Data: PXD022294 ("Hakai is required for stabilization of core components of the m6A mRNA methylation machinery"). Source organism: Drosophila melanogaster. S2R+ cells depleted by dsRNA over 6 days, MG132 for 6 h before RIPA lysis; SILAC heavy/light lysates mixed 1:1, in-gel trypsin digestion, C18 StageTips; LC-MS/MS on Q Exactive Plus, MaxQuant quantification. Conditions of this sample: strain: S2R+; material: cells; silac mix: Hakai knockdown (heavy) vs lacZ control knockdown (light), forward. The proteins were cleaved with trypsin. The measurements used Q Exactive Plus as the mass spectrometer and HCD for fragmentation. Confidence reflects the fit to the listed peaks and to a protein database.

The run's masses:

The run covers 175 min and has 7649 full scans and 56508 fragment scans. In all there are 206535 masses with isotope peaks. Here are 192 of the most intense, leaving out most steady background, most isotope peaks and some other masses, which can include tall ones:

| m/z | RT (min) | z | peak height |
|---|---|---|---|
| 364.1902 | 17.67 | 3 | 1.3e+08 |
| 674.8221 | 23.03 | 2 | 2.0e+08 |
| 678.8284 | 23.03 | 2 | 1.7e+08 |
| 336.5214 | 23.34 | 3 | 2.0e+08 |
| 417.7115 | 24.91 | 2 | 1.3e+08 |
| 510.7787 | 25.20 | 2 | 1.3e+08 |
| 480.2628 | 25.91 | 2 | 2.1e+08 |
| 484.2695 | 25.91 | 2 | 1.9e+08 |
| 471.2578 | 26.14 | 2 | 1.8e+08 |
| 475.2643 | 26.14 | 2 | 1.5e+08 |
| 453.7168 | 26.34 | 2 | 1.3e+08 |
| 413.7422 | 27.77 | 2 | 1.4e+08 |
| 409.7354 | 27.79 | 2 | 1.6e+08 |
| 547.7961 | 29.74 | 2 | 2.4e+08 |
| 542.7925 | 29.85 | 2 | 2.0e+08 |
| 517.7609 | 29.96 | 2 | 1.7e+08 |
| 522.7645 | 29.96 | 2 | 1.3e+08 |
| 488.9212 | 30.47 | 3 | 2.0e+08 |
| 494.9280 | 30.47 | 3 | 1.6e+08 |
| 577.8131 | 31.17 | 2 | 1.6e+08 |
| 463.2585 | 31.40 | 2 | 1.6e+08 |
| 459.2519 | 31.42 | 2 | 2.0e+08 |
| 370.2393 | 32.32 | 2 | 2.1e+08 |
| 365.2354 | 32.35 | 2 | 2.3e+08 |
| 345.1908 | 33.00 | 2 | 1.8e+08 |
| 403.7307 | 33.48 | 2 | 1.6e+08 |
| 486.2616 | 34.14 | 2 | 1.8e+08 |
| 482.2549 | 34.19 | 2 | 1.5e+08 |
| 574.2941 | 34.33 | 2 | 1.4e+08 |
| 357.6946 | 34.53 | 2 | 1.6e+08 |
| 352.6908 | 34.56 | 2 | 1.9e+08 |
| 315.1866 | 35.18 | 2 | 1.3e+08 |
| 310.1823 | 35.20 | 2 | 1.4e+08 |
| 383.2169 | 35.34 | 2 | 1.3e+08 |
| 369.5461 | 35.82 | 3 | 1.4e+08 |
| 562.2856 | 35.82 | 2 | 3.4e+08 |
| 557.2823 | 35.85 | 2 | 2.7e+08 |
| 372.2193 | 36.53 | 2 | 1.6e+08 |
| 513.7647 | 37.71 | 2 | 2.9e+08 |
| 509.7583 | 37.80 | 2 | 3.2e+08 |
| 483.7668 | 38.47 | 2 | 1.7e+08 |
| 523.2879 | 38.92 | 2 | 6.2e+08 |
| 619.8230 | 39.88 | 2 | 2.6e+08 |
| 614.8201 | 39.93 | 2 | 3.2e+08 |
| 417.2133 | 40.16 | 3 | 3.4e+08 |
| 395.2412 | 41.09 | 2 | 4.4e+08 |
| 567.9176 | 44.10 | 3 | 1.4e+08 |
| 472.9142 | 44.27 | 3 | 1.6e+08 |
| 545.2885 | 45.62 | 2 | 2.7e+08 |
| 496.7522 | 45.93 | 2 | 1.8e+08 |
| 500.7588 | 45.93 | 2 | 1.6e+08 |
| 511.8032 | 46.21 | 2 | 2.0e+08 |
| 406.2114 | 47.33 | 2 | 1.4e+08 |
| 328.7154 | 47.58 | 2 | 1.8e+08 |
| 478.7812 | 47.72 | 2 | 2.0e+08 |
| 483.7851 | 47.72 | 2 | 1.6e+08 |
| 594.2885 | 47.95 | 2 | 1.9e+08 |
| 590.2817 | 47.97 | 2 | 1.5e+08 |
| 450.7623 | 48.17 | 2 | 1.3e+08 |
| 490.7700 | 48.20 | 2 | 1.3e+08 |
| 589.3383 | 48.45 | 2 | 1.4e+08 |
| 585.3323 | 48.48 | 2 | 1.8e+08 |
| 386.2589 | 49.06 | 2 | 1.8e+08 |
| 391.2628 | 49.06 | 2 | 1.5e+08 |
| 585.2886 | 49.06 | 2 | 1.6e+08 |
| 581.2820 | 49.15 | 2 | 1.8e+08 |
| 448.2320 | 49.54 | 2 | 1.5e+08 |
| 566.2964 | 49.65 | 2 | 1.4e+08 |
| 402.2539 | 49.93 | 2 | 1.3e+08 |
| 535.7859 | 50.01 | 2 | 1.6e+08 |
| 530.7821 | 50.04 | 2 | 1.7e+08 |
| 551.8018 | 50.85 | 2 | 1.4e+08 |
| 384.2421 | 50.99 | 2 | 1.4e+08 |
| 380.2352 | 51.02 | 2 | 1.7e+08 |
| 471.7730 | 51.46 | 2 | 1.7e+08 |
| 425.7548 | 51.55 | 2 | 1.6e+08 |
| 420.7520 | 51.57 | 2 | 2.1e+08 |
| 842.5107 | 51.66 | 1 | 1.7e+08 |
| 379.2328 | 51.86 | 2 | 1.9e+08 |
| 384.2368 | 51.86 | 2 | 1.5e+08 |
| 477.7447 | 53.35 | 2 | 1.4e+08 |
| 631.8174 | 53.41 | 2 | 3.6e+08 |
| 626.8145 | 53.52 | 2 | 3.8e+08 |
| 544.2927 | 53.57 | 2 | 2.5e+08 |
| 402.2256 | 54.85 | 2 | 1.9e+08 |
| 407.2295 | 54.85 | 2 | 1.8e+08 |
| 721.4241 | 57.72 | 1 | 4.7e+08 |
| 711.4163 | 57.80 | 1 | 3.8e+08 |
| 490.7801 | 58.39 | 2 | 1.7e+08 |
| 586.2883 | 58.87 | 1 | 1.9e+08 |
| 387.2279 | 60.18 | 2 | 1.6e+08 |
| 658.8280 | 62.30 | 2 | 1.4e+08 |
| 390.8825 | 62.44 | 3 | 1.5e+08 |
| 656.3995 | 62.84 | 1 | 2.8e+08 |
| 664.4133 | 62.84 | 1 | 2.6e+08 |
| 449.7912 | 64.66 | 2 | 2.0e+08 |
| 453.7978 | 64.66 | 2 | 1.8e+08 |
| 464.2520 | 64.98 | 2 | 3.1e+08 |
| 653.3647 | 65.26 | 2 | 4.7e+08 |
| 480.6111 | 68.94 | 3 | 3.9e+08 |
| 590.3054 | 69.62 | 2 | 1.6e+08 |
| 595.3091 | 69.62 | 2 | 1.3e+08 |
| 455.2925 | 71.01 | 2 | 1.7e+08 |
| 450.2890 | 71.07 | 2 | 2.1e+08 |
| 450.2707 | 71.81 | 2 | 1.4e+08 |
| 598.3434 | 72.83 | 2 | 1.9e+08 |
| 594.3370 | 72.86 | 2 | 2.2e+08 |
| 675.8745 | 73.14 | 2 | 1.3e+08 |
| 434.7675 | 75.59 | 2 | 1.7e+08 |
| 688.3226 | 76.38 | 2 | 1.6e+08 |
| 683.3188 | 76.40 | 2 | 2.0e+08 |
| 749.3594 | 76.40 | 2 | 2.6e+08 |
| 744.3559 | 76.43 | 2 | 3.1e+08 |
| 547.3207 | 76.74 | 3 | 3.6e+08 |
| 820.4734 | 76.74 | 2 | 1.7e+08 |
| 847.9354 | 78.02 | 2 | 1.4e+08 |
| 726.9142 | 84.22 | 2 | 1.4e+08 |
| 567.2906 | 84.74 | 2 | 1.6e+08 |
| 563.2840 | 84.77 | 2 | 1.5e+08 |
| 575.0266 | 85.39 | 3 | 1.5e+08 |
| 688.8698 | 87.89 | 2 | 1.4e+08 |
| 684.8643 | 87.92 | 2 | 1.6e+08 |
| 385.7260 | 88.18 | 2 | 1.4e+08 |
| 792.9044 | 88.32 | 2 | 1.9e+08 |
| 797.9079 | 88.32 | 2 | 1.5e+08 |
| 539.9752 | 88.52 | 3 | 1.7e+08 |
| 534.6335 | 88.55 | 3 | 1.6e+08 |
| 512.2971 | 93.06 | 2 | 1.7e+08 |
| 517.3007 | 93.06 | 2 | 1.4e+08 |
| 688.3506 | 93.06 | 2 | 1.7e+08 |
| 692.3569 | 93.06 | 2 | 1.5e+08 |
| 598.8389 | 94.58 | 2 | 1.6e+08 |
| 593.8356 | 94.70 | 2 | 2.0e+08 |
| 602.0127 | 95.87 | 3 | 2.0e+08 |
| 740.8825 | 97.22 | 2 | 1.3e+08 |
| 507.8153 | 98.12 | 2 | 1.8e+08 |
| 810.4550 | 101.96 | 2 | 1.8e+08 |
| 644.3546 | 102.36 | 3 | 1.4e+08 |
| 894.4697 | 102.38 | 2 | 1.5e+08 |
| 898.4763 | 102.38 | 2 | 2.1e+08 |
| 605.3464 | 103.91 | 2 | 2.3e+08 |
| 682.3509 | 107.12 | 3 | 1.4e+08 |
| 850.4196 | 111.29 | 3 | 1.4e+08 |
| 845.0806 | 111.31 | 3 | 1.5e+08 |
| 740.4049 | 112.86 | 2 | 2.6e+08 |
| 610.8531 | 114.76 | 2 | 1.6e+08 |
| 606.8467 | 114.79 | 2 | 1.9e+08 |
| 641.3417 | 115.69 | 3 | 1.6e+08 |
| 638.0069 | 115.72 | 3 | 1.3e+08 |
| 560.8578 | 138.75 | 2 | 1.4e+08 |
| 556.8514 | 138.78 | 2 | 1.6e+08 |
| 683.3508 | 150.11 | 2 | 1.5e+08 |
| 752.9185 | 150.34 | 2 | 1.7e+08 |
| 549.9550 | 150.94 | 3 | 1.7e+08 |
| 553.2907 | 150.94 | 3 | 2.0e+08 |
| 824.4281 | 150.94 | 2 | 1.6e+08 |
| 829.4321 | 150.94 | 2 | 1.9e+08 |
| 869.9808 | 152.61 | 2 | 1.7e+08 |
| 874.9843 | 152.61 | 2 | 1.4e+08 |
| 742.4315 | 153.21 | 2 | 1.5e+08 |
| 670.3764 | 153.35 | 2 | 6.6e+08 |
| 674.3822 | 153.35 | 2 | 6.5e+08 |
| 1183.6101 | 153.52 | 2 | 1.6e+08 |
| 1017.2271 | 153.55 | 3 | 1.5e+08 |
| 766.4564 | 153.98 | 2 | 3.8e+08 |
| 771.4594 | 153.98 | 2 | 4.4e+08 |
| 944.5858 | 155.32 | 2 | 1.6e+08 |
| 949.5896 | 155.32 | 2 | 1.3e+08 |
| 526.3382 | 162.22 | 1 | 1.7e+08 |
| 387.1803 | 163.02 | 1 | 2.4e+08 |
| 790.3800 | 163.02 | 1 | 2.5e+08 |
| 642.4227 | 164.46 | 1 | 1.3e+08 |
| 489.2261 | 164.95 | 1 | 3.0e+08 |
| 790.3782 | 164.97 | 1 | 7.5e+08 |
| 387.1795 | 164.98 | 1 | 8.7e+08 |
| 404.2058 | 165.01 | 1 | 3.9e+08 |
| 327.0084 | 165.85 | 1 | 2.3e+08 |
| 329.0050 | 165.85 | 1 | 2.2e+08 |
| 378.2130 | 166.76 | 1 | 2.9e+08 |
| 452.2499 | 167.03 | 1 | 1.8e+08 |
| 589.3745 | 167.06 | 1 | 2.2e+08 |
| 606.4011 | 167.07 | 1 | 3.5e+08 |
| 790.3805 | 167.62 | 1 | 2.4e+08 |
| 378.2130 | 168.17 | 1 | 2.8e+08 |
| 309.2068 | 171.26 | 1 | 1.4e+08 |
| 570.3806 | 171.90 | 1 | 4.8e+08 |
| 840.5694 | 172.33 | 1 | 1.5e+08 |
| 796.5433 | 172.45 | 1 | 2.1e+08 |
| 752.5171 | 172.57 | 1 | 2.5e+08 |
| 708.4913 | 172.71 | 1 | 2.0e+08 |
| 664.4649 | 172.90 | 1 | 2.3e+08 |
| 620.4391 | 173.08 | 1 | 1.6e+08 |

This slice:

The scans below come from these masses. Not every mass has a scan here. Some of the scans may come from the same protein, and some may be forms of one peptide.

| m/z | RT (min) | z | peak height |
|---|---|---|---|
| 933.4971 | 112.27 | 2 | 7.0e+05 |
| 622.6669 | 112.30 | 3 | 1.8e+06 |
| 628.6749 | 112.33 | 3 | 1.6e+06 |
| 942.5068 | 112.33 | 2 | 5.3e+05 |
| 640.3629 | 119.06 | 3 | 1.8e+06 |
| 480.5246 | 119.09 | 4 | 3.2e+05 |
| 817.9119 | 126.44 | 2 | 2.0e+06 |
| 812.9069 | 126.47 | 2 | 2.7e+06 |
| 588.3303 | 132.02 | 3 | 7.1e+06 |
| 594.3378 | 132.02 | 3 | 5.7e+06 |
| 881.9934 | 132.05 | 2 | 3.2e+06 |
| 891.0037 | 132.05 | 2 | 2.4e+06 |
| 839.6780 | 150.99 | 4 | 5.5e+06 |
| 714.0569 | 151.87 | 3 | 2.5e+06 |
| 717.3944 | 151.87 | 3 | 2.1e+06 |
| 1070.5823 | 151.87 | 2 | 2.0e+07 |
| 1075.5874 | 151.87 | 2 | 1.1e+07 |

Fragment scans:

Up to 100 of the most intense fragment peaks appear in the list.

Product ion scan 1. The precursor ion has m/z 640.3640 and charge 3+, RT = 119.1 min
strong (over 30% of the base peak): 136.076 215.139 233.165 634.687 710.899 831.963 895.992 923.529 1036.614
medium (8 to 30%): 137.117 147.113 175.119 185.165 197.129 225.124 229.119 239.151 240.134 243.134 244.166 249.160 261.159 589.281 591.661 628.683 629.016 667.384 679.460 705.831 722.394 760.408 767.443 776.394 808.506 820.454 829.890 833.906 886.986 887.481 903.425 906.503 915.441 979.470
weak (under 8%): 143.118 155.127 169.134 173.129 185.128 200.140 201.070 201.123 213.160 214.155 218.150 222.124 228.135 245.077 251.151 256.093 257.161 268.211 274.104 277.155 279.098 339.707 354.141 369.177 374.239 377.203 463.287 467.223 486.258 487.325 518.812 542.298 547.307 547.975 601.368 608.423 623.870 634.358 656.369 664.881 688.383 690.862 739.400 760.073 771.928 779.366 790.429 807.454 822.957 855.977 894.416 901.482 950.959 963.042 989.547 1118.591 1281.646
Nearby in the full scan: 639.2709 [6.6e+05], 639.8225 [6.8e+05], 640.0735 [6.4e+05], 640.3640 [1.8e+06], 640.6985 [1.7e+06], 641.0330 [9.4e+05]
Fragment assignments: 175.119 [y1]; 339.707 [y5(2+)]; 807.454 [y6]; 623.870 [y10(2+)]; 667.384 [y11(2+)]; 710.899 [y12(2+)]; 767.443 [y13(2+)]; 831.963 [y14(2+)]; 895.992 [y15(2+)]; 257.161 [b2]; 790.429 [y6-NH3]; 822.957 [y14-H2O(2+)]; 886.986 [y15-H2O(2+)]; 887.481 [y15-NH3(2+)]; 239.151 [b2-H2O]; 240.134 [b2-NH3]; 369.177 [b3-NH3]; 634.358 [parent-H2O(3+)]; 634.687 [parent-NH3(3+)]
Call: KQELSSVQVLESFIRR
P(correct): 99%
Other possibilities: none found
From: LD05247p (Dmel\CG8839, Q7K2E1)

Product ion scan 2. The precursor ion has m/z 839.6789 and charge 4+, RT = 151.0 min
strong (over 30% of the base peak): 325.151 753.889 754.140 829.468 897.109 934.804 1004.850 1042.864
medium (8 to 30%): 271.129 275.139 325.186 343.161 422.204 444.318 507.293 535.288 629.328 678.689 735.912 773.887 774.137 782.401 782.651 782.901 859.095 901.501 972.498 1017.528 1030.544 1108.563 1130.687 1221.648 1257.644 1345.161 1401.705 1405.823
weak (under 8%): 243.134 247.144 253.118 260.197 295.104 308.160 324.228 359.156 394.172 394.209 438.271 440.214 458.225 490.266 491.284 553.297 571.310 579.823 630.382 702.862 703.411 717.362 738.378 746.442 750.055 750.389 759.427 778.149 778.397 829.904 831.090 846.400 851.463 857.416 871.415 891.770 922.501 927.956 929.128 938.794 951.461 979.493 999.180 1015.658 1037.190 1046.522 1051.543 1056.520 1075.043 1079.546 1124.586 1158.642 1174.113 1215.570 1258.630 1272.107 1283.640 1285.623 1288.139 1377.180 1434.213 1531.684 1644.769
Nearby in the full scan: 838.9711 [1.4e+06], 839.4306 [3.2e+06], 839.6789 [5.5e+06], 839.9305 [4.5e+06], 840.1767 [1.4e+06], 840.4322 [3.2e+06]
Fragment assignments: 260.197 [y2]; 444.318 [y4]; 630.382 [y6]; 759.427 [y7]; 901.501 [y9]; 1030.544 [y10]; 1158.642 [y11]; 579.823 [y11(2+)]; 735.912 [y14(2+)]; 1017.528 [y18(2+)]; 678.689 [y18(3+)]; 1075.043 [y19(2+)]; 1124.586 [y20(2+)]; 750.055 [y20(3+)]; 1174.113 [y21(2+)]; 1288.139 [y22(2+)]; 859.095 [y22(3+)]; 1345.161 [y23(2+)]; 897.109 [y23(3+)]; 1401.705 [y24(2+)]; 934.804 [y24(3+)]; 972.498 [y25(3+)]; 1004.850 [y26(3+)]; 753.889 [y26(4+)]; 1042.864 [y27(3+)]; 782.401 [y27(4+)]; 343.161 [b3]; 440.214 [b4]; 553.297 [b5]; 571.310 [y11-NH3(2+)]; 325.151 [b3-H2O]; 422.204 [b4-H2O]; 535.288 [b5-H2O]; 324.228 [internal PIL]; 325.186 [internal NPI]; 438.271 [internal NPIL]; 750.389 [y20(3+) isotope]; 754.140 [y26(4+) isotope]; 782.651 [y27(4+) isotope]; 782.901 [y27(4+) 2nd isotope]
Call: EVNPILNC[Nethylmaleimide]VVDERYDQALKEAAEADALIK picked at isotope +1
P(correct): 98%
Other possibilities: none found
From: LD05247p (Dmel\CG8839, Q7K2E1)

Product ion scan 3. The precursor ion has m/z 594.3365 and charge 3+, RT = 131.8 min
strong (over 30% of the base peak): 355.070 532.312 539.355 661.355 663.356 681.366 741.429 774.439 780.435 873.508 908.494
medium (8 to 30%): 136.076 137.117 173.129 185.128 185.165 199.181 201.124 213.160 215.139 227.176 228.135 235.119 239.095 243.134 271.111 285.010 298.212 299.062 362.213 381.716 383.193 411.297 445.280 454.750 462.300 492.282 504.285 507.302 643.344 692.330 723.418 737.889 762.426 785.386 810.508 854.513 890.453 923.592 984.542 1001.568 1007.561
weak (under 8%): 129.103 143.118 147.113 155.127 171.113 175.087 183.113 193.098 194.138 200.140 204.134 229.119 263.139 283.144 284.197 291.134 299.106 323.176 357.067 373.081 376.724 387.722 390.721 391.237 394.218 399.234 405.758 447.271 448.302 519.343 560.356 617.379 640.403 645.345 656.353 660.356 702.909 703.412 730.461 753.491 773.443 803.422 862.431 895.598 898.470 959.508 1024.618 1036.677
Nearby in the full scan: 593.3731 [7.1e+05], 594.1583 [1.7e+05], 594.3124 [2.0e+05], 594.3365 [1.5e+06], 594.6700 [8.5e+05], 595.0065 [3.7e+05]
Fragment assignments: 185.128 [y1]; 298.212 [y2]; 445.280 [y3]; 532.312 [y4]; 661.355 [y5]; 774.439 [y6]; 387.722 [y6(2+)]; 873.508 [y7]; 1001.568 [y8]; 394.218 [b3]; 507.302 [b4]; 681.366 [b6]; 780.435 [b7]; 390.721 [b7(2+)]; 908.494 [b8]; 454.750 [b8(2+)]; 1007.561 [b9]; 504.285 [b9(2+)]; 643.344 [y5-H2O]; 984.542 [y8-NH3]; 492.282 [y8-H2O(2+)]; 663.356 [b6-H2O]; 762.426 [b7-H2O]; 381.716 [b7-H2O(2+)]; 660.356 [b12-NH3(2+)]; 173.129 [internal LS-CO]; 183.113 [internal LS-H2O]; 185.165 [internal VL-CO]; 200.140 [internal VQ-CO]; 201.124 [internal LS]; 213.160 [internal VL]; 215.139 [internal EL-CO]; 228.135 [internal VQ]; 243.134 [internal EL]
Call: K[Label:13C(6)15N(2)]QELSSVQVLESFIR[Label:13C(6)15N(4)]
P(correct): 99%
Other possibilities: none found
From: LD05247p (Dmel\CG8839, Q7K2E1)

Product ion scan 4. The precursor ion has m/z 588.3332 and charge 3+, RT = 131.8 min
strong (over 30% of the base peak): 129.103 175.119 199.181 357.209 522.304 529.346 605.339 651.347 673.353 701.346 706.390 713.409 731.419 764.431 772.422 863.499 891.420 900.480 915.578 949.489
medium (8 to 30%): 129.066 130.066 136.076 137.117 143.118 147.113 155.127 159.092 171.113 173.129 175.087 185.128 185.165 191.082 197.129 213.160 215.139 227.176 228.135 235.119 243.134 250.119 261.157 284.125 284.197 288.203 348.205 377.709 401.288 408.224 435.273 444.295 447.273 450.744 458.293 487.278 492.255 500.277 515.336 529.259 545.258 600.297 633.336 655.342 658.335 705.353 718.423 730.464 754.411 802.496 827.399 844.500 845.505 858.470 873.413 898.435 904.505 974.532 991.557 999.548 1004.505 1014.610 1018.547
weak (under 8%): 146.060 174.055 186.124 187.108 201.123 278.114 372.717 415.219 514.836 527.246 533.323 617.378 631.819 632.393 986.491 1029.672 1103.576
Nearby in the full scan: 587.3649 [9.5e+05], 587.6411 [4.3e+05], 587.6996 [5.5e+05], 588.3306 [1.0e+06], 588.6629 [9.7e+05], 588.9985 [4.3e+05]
Fragment assignments: 175.119 [y1]; 288.203 [y2]; 435.273 [y3]; 522.304 [y4]; 651.347 [y5]; 764.431 [y6]; 863.499 [y7]; 991.557 [y8]; 673.353 [b6]; 772.422 [b7]; 900.480 [b8]; 450.744 [b8(2+)]; 999.548 [b9]; 500.277 [b9(2+)]; 633.336 [y5-H2O]; 974.532 [y8-NH3]; 487.278 [y8-H2O(2+)]; 655.342 [b6-H2O]; 754.411 [b7-H2O]; 377.709 [b7-H2O(2+)]
Call: KQELSSVQVLESFIR
P(correct): 90%
Other possibilities: none found
From: LD05247p (Dmel\CG8839, Q7K2E1)

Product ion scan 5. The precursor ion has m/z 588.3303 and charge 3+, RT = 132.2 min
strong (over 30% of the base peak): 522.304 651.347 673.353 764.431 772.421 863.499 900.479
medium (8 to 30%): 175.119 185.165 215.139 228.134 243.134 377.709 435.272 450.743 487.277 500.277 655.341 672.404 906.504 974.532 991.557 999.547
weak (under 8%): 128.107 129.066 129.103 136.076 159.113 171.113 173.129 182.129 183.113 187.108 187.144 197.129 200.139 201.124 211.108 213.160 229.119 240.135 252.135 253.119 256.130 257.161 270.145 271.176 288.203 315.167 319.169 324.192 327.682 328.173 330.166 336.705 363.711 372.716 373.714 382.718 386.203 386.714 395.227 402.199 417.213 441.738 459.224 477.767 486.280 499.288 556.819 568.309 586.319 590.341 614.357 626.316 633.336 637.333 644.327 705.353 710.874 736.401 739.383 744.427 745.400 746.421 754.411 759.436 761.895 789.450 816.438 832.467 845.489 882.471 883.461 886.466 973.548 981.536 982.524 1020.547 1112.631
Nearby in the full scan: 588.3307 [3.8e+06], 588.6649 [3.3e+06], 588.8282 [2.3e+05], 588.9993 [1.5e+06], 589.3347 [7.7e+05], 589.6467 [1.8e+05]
Same precursor as scan 4 and at about the same time. Shared peaks include that scan's y1, y2, y3, y4, y5, y6, y7 and y8.
Fragment assignments: 175.119 [y1]; 288.203 [y2]; 435.272 [y3]; 522.304 [y4]; 651.347 [y5]; 764.431 [y6]; 382.718 [y6(2+)]; 863.499 [y7]; 991.557 [y8]; 257.161 [b2]; 386.203 [b3]; 499.288 [b4]; 586.319 [b5]; 673.353 [b6]; 772.421 [b7]; 386.714 [b7(2+)]; 900.479 [b8]; 450.743 [b8(2+)]; 999.547 [b9]; 500.277 [b9(2+)]; 1112.631 [b10]; 556.819 [b10(2+)]; 271.176 [y2-NH3]; 633.336 [y5-H2O]; 746.421 [y6-H2O]; 373.714 [y6-H2O(2+)]; 845.489 [y7-H2O]; 973.548 [y8-H2O]; 974.532 [y8-NH3]; 487.277 [y8-H2O(2+)]; 745.400 [y13-NH3(2+)]; 240.135 [b2-NH3]; 568.309 [b5-H2O]; 655.341 [b6-H2O]; 328.173 [b6-H2O(2+)]; 754.411 [b7-H2O]; 377.709 [b7-H2O(2+)]; 882.471 [b8-H2O]; 441.738 [b8-H2O(2+)]; 981.536 [b9-H2O]; 982.524 [b9-NH3]; 744.427 [a7]; 159.113 [internal SV-CO]; 173.129 [internal LS-CO]; 183.113 [internal LS-H2O]; 185.165 [internal VL-CO]; 187.108 [internal SV]; 200.139 [internal VQ-CO]; 201.124 [internal LS]; 213.160 [internal VL]; 215.139 [internal EL-CO]; 228.134 [internal VQ]; 243.134 [internal EL]; 315.167 [internal SVQ]; 330.166 [internal ELS]; 402.199 [internal SSVQ]
Call: KQELSSVQVLESFIR
P(correct): 99%
Other possibilities: none found
From: LD05247p (Dmel\CG8839, Q7K2E1)

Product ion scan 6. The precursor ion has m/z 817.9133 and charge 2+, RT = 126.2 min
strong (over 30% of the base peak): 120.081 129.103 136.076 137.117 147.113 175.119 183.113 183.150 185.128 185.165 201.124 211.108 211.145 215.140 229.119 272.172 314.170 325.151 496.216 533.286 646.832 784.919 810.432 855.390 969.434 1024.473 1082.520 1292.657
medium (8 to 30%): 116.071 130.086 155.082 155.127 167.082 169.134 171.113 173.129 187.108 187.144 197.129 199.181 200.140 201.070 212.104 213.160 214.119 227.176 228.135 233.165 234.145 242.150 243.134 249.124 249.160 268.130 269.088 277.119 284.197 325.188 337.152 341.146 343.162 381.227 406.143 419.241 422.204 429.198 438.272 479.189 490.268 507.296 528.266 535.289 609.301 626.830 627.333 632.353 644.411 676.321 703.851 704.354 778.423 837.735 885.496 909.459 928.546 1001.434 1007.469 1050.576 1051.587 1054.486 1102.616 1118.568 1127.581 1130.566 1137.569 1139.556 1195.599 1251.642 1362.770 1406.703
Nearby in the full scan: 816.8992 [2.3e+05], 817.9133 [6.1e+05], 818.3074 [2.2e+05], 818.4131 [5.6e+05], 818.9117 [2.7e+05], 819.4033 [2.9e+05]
Fragment assignments: 185.128 [y1]; 314.170 [y2]; 429.198 [y3]; 528.266 [y4]; 627.333 [y5]; 855.390 [y6]; 969.434 [y7]; 1082.520 [y8]; 1195.599 [y9]; 1292.657 [y10]; 646.832 [y10(2+)]; 1406.703 [y11]; 703.851 [y11(2+)]; 229.119 [b2]; 343.162 [b3]; 211.108 [b2-H2O]; 325.151 [b3-H2O]; 422.204 [b4-H2O]; 535.289 [b5-H2O]; 201.124 [a2]; 325.188 [internal NPI]; 438.272 [internal NPIL]; 704.354 [y11(2+) isotope]
Call: EVNPILNC[Nethylmaleimide]VVDER[Label:13C(6)15N(4)]
P(correct): 99%
Other possibilities: none found
From: LD05247p (Dmel\CG8839, Q7K2E1)

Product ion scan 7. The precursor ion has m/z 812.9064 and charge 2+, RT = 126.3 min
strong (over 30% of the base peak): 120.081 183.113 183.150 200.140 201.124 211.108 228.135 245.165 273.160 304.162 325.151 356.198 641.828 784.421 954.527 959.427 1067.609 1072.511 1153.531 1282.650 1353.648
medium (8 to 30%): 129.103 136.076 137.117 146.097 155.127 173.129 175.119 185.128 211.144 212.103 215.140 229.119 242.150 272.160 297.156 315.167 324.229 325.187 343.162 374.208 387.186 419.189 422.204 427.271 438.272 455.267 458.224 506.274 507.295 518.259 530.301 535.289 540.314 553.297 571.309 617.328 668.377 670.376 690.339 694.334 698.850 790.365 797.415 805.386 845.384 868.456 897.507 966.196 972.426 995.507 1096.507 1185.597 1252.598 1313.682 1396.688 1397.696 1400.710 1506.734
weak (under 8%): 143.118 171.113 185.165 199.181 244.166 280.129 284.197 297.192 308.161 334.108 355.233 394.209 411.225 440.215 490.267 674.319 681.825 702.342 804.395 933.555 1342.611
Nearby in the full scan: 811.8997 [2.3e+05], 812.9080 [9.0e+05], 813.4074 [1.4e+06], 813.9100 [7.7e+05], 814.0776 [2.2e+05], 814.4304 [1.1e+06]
Against scan 6, this peptide measures about 10.01 Da lighter. The peaks in common include that scan's b2 and b3. Shifted by that mass: that scan's y1 to 175.119, y2 to 304.162, y3 to 419.189, y4 to 518.259, y5 to 617.328.
Fragment assignments: 175.119 [y1]; 304.162 [y2]; 419.189 [y3]; 518.259 [y4]; 617.328 [y5]; 845.384 [y6]; 959.427 [y7]; 1072.511 [y8]; 1185.597 [y9]; 1282.650 [y10]; 641.828 [y10(2+)]; 1396.688 [y11]; 698.850 [y11(2+)]; 229.119 [b2]; 343.162 [b3]; 440.215 [b4]; 553.297 [b5]; 690.339 [y11-NH3(2+)]; 211.108 [b2-H2O]; 325.151 [b3-H2O]; 422.204 [b4-H2O]; 535.289 [b5-H2O]; 201.124 [a2]; 315.167 [a3]; 804.395 [parent-NH3(2+)]; 324.229 [internal PIL]; 325.187 [internal NPI]; 438.272 [internal NPIL]; 1397.696 [y11 isotope]
Call: EVNPILNC[Nethylmaleimide]VVDER
P(correct): 99%
Other possibilities: none found
From: LD05247p (Dmel\CG8839, Q7K2E1)
Probably mixed in: AVIELENYGMPFSR, 2+, precursor 813.41. Ions: 171.113 [b2]; 284.197 [b3]; 506.274 [y4]; 694.334 [y6]; 1342.611 [y11]

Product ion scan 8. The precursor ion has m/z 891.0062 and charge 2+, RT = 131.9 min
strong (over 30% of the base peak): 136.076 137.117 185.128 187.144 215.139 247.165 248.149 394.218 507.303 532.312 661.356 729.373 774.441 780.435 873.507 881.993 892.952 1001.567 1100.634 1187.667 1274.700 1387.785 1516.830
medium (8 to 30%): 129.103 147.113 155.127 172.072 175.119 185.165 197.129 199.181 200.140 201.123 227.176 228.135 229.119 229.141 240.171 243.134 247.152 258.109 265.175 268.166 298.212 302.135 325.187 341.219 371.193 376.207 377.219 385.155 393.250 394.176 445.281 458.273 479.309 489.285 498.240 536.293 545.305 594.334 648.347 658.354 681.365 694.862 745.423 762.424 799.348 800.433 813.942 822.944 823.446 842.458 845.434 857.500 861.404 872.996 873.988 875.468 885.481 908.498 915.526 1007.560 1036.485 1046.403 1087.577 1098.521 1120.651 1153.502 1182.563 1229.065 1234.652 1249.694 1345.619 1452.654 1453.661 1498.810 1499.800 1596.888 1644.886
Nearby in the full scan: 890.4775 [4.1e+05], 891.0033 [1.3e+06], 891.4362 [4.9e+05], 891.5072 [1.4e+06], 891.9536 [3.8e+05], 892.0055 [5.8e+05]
The same neutral mass as scan 3, in a different charge state and at about the same time. Recurring here: that scan's y1, y2, y3, y4, y5, y6, y7 and y8.
Fragment assignments: 185.128 [y1]; 298.212 [y2]; 445.281 [y3]; 532.312 [y4]; 661.356 [y5]; 774.441 [y6]; 873.507 [y7]; 1001.567 [y8]; 1100.634 [y9]; 1187.667 [y10]; 1274.700 [y11]; 1387.785 [y12]; 1516.830 [y13]; 1644.886 [y14]; 822.944 [y14(2+)]; 265.175 [b2]; 394.218 [b3]; 507.303 [b4]; 594.334 [b5]; 681.365 [b6]; 780.435 [b7]; 908.498 [b8]; 1007.560 [b9]; 1120.651 [b10]; 1249.694 [b11]; 1596.888 [b14]; 1498.810 [y13-H2O]; 1499.800 [y13-NH3]; 813.942 [y14-H2O(2+)]; 247.165 [b2-H2O]; 248.149 [b2-NH3]; 376.207 [b3-H2O]; 762.424 [b7-H2O]; 479.309 [a4]; 881.993 [parent-H2O(2+)]; 200.140 [internal VQ-CO]; 201.123 [internal LS]; 215.139 [internal EL-CO]; 228.135 [internal VQ]; 243.134 [internal EL]; 258.109 [internal QE]; 341.219 [internal QVL]; 371.193 [internal QEL]; 823.446 [y14(2+) isotope]
Call: K[Label:13C(6)15N(2)]QELSSVQVLESFIR[Label:13C(6)15N(4)]
P(correct): 99%
Other possibilities: none found
From: LD05247p (Dmel\CG8839, Q7K2E1)

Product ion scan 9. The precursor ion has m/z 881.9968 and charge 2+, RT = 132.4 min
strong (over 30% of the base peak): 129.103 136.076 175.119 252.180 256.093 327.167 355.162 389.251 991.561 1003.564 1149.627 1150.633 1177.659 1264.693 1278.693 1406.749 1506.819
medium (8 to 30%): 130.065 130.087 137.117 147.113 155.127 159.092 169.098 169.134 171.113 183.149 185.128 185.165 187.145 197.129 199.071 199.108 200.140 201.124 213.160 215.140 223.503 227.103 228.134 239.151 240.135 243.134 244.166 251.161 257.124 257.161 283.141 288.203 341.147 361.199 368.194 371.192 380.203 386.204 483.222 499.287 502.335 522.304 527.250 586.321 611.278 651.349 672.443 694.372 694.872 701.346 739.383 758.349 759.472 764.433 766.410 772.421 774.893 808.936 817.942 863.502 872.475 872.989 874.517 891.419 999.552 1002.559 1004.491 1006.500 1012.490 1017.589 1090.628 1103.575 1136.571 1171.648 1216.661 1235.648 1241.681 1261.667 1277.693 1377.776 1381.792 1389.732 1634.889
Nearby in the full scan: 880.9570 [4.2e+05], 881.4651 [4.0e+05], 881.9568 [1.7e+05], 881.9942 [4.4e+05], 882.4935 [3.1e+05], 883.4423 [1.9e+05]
The same neutral mass as scan 4, in a different charge state. Shared peaks include that scan's b9, y1, y2, y4, y5, y6, y7 and y8.
Fragment assignments: 175.119 [y1]; 288.203 [y2]; 522.304 [y4]; 651.349 [y5]; 764.433 [y6]; 863.502 [y7]; 991.561 [y8]; 1090.628 [y9]; 1177.659 [y10]; 1264.693 [y11]; 1377.776 [y12]; 1506.819 [y13]; 1634.889 [y14]; 817.942 [y14(2+)]; 257.161 [b2]; 386.204 [b3]; 499.287 [b4]; 586.321 [b5]; 772.421 [b7]; 999.552 [b9]; 1241.681 [b11]; 808.936 [y14-H2O(2+)]; 239.151 [b2-H2O]; 240.135 [b2-NH3]; 368.194 [b3-H2O]; 872.989 [parent-H2O(2+)]; 371.192 [internal QEL]
Call: KQELSSVQVLESFIR
P(correct): 90%
Other possibilities: none found
From: LD05247p (Dmel\CG8839, Q7K2E1)

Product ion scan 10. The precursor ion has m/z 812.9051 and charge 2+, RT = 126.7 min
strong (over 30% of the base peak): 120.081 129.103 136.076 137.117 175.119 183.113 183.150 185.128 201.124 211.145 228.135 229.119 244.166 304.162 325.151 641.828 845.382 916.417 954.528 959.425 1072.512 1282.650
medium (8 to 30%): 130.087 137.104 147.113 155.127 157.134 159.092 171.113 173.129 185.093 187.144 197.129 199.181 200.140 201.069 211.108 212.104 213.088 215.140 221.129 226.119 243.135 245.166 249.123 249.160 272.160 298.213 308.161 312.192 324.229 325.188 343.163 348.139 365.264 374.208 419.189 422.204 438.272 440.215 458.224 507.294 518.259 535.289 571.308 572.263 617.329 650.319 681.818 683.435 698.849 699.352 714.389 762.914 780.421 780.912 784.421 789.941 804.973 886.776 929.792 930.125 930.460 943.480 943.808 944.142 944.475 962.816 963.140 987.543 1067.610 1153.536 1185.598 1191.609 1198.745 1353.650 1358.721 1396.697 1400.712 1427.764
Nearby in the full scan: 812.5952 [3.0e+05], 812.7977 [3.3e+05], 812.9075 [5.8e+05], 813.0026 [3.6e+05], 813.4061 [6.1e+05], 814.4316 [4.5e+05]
Same precursor as scan 7 and at about the same time. Recurring here: scan 7's y6, y7, y8, y9, y10, y10(2+), y11 and y11(2+).
Fragment assignments: 175.119 [y1]; 304.162 [y2]; 419.189 [y3]; 518.259 [y4]; 617.329 [y5]; 845.382 [y6]; 959.425 [y7]; 1072.512 [y8]; 1185.598 [y9]; 1282.650 [y10]; 641.828 [y10(2+)]; 1396.697 [y11]; 698.849 [y11(2+)]; 229.119 [b2]; 343.163 [b3]; 440.215 [b4]; 780.421 [b7]; 211.108 [b2-H2O]; 325.151 [b3-H2O]; 422.204 [b4-H2O]; 535.289 [b5-H2O]; 201.124 [a2]; 324.229 [internal PIL]; 325.188 [internal NPI]; 438.272 [internal NPIL]; 699.352 [y11(2+) isotope]
Call: EVNPILNC[Nethylmaleimide]VVDER
P(correct): 99%
Other possibilities: none found
From: LD05247p (Dmel\CG8839, Q7K2E1)

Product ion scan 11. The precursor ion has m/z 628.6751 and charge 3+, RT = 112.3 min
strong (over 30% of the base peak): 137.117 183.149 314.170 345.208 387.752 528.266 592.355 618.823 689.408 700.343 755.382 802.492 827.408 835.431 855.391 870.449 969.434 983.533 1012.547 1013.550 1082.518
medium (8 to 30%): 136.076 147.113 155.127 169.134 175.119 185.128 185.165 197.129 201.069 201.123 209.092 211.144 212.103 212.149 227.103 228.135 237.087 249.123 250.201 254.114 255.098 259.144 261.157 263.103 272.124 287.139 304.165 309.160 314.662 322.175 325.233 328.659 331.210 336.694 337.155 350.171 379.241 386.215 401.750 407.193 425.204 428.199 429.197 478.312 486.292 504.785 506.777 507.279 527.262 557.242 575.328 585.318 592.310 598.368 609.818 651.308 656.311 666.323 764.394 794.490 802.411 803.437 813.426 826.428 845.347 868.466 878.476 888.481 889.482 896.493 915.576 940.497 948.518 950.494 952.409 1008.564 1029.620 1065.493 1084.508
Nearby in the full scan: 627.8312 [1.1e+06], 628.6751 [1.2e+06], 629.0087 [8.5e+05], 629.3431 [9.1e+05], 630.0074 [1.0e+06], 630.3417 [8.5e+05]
Relative to scan 6, the neutral mass is about 249.19 Da heavier. The peaks in common include scan 6's y1, y2, y3, y4, y6, y7 and y8. Moved by the same mass: that scan's b2 to 478.312 (b4 here), b3 to 592.355 (b5 here).
Fragment assignments: 185.128 [y1]; 314.170 [y2]; 429.197 [y3]; 528.266 [y4]; 855.391 [y6]; 428.199 [y6(2+)]; 969.434 [y7]; 1082.518 [y8]; 250.201 [b2]; 379.241 [b3]; 478.312 [b4]; 592.355 [b5]; 689.408 [b6]; 345.208 [b6(2+)]; 802.492 [b7]; 401.750 [b7(2+)]; 915.576 [b8]; 1029.620 [b9]; 952.409 [y7-NH3]; 1065.493 [y8-NH3]; 575.328 [b5-NH3]; 336.694 [b6-NH3(2+)]
Call: IK[Label:13C(6)15N(2)]EVNPILNC[Nethylmaleimide]VVDER[Label:13C(6)15N(4)]
P(correct): 99%
Other possibilities: none found
From: LD05247p (Dmel\CG8839, Q7K2E1)

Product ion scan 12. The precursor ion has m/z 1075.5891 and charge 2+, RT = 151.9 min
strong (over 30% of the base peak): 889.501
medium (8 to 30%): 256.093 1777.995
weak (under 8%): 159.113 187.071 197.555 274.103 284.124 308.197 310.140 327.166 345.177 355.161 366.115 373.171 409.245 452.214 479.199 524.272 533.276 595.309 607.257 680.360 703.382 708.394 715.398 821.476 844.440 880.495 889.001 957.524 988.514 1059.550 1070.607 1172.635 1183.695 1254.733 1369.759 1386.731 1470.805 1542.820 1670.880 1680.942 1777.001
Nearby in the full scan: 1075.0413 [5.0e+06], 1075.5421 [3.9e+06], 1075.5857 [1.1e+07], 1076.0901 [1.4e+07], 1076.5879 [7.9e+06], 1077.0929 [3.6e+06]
Fragment assignments: 715.398 [y7]; 844.440 [y8]; 957.524 [y9]; 1070.607 [y10]; 1183.695 [y11]; 1254.733 [y12]; 1369.759 [y13]; 1470.805 [y14]; 1680.942 [y16]; 1777.995 [y17]; 889.501 [y17(2+)]; 187.071 [b2]; 274.103 [b3]; 373.171 [b4]; 680.360 [b7]; 880.495 [y17-H2O(2+)]; 256.093 [b3-H2O]; 355.161 [b4-H2O]; 452.214 [b5-H2O]; 345.177 [a4]; 308.197 [internal PPI]; 409.245 [internal PPIT]; 524.272 [internal PPITD]; 595.309 [internal PPITDA]
Call: GESVPPITDAILLESATSLAR[Label:13C(6)15N(4)]
P(correct): 99%
Other possibilities: none found
From: LD05247p (Dmel\CG8839, Q7K2E1)

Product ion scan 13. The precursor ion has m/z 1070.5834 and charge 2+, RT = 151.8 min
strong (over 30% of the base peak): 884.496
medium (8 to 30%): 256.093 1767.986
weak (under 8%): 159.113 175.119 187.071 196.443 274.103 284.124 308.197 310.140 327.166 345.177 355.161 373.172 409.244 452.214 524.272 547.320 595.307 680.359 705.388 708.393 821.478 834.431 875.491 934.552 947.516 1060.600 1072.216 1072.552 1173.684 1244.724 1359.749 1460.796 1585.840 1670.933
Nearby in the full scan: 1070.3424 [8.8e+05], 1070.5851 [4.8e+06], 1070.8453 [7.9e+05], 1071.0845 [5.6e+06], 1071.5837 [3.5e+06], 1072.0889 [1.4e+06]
Relative to scan 12, this peptide measures about 10.01 Da lighter. Recurring here: that scan's b2, b3, b4 and b7. Shifted by that mass: that scan's y7 to 705.388, y8 to 834.431, y9 to 947.516, y10 to 1060.600, y11 to 1173.684.
Fragment assignments: 175.119 [y1]; 547.320 [y5]; 705.388 [y7]; 834.431 [y8]; 947.516 [y9]; 1060.600 [y10]; 1173.684 [y11]; 1244.724 [y12]; 1359.749 [y13]; 1460.796 [y14]; 1670.933 [y16]; 1767.986 [y17]; 884.496 [y17(2+)]; 187.071 [b2]; 274.103 [b3]; 373.172 [b4]; 680.359 [b7]; 875.491 [y17-H2O(2+)]; 256.093 [b3-H2O]; 355.161 [b4-H2O]; 452.214 [b5-H2O]; 345.177 [a4]; 308.197 [internal PPI]; 409.244 [internal PPIT]; 524.272 [internal PPITD]; 595.307 [internal PPITDA]
Call: GESVPPITDAILLESATSLAR
P(correct): 99%
Other possibilities: none found
From: LD05247p (Dmel\CG8839, Q7K2E1)

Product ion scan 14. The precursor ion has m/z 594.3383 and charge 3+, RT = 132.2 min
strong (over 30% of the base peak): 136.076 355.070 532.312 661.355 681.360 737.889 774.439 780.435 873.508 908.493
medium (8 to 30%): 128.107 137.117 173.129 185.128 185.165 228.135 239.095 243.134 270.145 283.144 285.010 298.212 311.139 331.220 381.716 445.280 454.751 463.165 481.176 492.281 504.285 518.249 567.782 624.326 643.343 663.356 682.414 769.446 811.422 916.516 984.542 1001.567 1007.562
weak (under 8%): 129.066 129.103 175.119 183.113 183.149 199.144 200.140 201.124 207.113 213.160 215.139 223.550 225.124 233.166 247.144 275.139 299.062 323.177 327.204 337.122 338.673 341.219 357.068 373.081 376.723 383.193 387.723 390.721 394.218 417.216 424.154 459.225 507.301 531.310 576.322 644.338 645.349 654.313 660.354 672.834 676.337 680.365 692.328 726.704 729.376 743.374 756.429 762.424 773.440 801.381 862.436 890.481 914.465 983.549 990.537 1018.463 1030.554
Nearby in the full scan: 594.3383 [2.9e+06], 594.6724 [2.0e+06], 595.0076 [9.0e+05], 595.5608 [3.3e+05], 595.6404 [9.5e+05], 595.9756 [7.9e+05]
The same neutral mass as scan 8, in a different charge state and at about the same time. Shared peaks include that scan's y1, y2, y3, y4, y5, y6, y7 and y8.
Fragment assignments: 185.128 [y1]; 298.212 [y2]; 445.280 [y3]; 532.312 [y4]; 661.355 [y5]; 774.439 [y6]; 387.723 [y6(2+)]; 873.508 [y7]; 1001.567 [y8]; 394.218 [b3]; 507.301 [b4]; 681.360 [b6]; 780.435 [b7]; 390.721 [b7(2+)]; 908.493 [b8]; 454.751 [b8(2+)]; 1007.562 [b9]; 504.285 [b9(2+)]; 643.343 [y5-H2O]; 756.429 [y6-H2O]; 983.549 [y8-H2O]; 984.542 [y8-NH3]; 492.281 [y8-H2O(2+)]; 576.322 [b5-H2O]; 663.356 [b6-H2O]; 762.424 [b7-H2O]; 381.716 [b7-H2O(2+)]; 890.481 [b8-H2O]; 990.537 [b9-NH3]; 660.354 [b12-NH3(2+)]; 173.129 [internal LS-CO]; 183.113 [internal LS-H2O]; 185.165 [internal VL-CO]; 200.140 [internal VQ-CO]; 201.124 [internal LS]; 213.160 [internal VL]; 215.139 [internal EL-CO]; 225.124 [internal EL-H2O]; 228.135 [internal VQ]; 243.134 [internal EL]; 327.204 [internal VQV]; 341.219 [internal QVL]
Call: K[Label:13C(6)15N(2)]QELSSVQVLESFIR[Label:13C(6)15N(4)]
P(correct): 99%
Other possibilities: none found
From: LD05247p (Dmel\CG8839, Q7K2E1)

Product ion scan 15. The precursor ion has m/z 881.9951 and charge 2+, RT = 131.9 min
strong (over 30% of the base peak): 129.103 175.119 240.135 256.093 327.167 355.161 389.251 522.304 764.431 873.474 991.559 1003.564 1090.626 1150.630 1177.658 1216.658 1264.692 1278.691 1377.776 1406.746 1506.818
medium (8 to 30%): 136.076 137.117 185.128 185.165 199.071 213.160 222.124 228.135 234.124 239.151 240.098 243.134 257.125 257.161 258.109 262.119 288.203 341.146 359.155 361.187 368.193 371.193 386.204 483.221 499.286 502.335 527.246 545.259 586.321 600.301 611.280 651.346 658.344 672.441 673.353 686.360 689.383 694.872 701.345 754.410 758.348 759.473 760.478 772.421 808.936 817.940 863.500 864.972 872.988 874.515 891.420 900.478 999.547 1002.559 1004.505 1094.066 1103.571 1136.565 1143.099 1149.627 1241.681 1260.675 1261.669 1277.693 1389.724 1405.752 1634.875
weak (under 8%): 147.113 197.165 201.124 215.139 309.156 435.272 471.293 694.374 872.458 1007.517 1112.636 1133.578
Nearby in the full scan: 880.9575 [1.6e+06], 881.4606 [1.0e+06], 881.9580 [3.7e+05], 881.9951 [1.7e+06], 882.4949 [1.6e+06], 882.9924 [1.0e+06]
The same neutral mass as scan 4, at another charge and at about the same time. Shared peaks include scan 4's y1, y2, y3, y4, y5, y6, y7 and y8.
Fragment assignments: 175.119 [y1]; 288.203 [y2]; 435.272 [y3]; 522.304 [y4]; 651.346 [y5]; 764.431 [y6]; 863.500 [y7]; 991.559 [y8]; 1090.626 [y9]; 1177.658 [y10]; 1264.692 [y11]; 1377.776 [y12]; 1506.818 [y13]; 1634.875 [y14]; 817.940 [y14(2+)]; 257.161 [b2]; 386.204 [b3]; 499.286 [b4]; 586.321 [b5]; 673.353 [b6]; 772.421 [b7]; 900.478 [b8]; 999.547 [b9]; 1112.636 [b10]; 1241.681 [b11]; 808.936 [y14-H2O(2+)]; 239.151 [b2-H2O]; 240.135 [b2-NH3]; 368.193 [b3-H2O]; 754.410 [b7-H2O]; 471.293 [a4]; 872.988 [parent-H2O(2+)]; 873.474 [parent-NH3(2+)]; 185.165 [internal VL-CO]; 201.124 [internal LS]; 213.160 [internal VL]; 215.139 [internal EL-CO]; 228.135 [internal VQ]; 240.098 [internal QE-H2O]; 243.134 [internal EL]; 258.109 [internal QE]; 371.193 [internal QEL]
Call: KQELSSVQVLESFIR
P(correct): 99%
Other possibilities: none found
From: LD05247p (Dmel\CG8839, Q7K2E1)

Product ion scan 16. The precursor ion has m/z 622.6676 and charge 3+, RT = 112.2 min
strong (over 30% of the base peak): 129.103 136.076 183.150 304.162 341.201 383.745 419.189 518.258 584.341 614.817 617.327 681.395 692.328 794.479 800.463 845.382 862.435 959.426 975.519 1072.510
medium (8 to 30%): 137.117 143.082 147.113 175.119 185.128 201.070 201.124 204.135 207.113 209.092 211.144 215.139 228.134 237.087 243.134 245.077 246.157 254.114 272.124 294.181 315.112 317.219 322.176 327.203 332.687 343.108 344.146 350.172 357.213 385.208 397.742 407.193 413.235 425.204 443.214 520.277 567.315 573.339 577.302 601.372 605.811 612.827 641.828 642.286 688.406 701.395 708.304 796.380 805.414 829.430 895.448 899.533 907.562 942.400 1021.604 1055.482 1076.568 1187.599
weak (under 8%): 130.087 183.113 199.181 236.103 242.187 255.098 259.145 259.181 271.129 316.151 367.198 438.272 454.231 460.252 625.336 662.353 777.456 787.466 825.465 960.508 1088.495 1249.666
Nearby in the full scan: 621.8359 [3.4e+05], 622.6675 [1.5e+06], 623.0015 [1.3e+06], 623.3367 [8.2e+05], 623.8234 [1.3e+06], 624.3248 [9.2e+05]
Against scan 7, the neutral mass is about 241.18 Da heavier. Shared peaks include scan 7's y2, y3, y4, y5, y6, y7, y8 and y10(2+). Moved by the same mass: that scan's b3 to 584.341 (b5 here), b4 to 681.395 (b6 here), b5 to 794.479 (b7 here).
Fragment assignments: 175.119 [y1]; 304.162 [y2]; 419.189 [y3]; 518.258 [y4]; 617.327 [y5]; 845.382 [y6]; 959.426 [y7]; 1072.510 [y8]; 641.828 [y10(2+)]; 242.187 [b2]; 584.341 [b5]; 681.395 [b6]; 341.201 [b6(2+)]; 794.479 [b7]; 397.742 [b7(2+)]; 907.562 [b8]; 1021.604 [b9]; 1249.666 [b10]; 625.336 [b10(2+)]; 942.400 [y7-NH3]; 1055.482 [y8-NH3]; 567.315 [b5-NH3]; 332.687 [b6-NH3(2+)]; 777.456 [b7-NH3]; 183.150 [internal PI-CO]; 211.144 [internal PI]; 228.134 [internal LN]; 245.077 [internal DE]; 315.112 [internal NC[Nethylmaleimide]-CO]; 343.108 [internal NC[Nethylmaleimide]]; 344.146 [internal VDE]; 357.213 [internal KEV]; 438.272 [internal NPIL]; 443.214 [internal VVDE]
Call: IKEVNPILNC[Nethylmaleimide]VVDER
P(correct): 99%
Other possibilities: none found
From: LD05247p (Dmel\CG8839, Q7K2E1)

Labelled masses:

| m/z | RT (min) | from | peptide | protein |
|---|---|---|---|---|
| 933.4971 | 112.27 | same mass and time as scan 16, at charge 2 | IKEVNPILNC[Nethylmaleimide]VVDER | LD05247p (Q7K2E1) |
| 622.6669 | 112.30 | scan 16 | IKEVNPILNC[Nethylmaleimide]VVDER | LD05247p (Q7K2E1) |
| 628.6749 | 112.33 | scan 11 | IK[Label:13C(6)15N(2)]EVNPILNC[Nethylmaleimide]VVDER[Label:13C(6)15N(4)] | LD05247p (Q7K2E1) |
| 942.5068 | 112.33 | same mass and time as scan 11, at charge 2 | IK[Label:13C(6)15N(2)]EVNPILNC[Nethylmaleimide]VVDER[Label:13C(6)15N(4)] | LD05247p (Q7K2E1) |
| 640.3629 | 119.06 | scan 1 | KQELSSVQVLESFIRR | LD05247p (Q7K2E1) |
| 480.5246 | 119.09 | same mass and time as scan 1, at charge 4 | KQELSSVQVLESFIRR | LD05247p (Q7K2E1) |
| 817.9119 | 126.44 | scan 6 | EVNPILNC[Nethylmaleimide]VVDER[Label:13C(6)15N(4)] | LD05247p (Q7K2E1) |
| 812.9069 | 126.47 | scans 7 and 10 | EVNPILNC[Nethylmaleimide]VVDER | LD05247p (Q7K2E1) |
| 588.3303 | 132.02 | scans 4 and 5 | KQELSSVQVLESFIR | LD05247p (Q7K2E1) |
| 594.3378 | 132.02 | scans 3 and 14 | K[Label:13C(6)15N(2)]QELSSVQVLESFIR[Label:13C(6)15N(4)] | LD05247p (Q7K2E1) |
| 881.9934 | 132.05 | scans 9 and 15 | KQELSSVQVLESFIR | LD05247p (Q7K2E1) |
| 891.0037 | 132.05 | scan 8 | K[Label:13C(6)15N(2)]QELSSVQVLESFIR[Label:13C(6)15N(4)] | LD05247p (Q7K2E1) |
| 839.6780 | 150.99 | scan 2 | EVNPILNC[Nethylmaleimide]VVDERYDQALKEAAEADALIK picked at isotope +1 | LD05247p (Q7K2E1) |
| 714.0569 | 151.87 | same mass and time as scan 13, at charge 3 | GESVPPITDAILLESATSLAR | LD05247p (Q7K2E1) |
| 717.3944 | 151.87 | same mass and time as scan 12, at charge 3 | GESVPPITDAILLESATSLAR[Label:13C(6)15N(4)] | LD05247p (Q7K2E1) |
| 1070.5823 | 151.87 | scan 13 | GESVPPITDAILLESATSLAR | LD05247p (Q7K2E1) |
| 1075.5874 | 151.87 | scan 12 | GESVPPITDAILLESATSLAR[Label:13C(6)15N(4)] | LD05247p (Q7K2E1) |

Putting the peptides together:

- Scans 1, 2, 3, 4, 5, 6, 7, 8, 9, 10, 11, 12, 13, 14, 15 and 16: 6 peptides of LD05247p (Dmel\CG8839, Q7K2E1). These scans cover residues 35-55 and 59-105 of its 529 residues.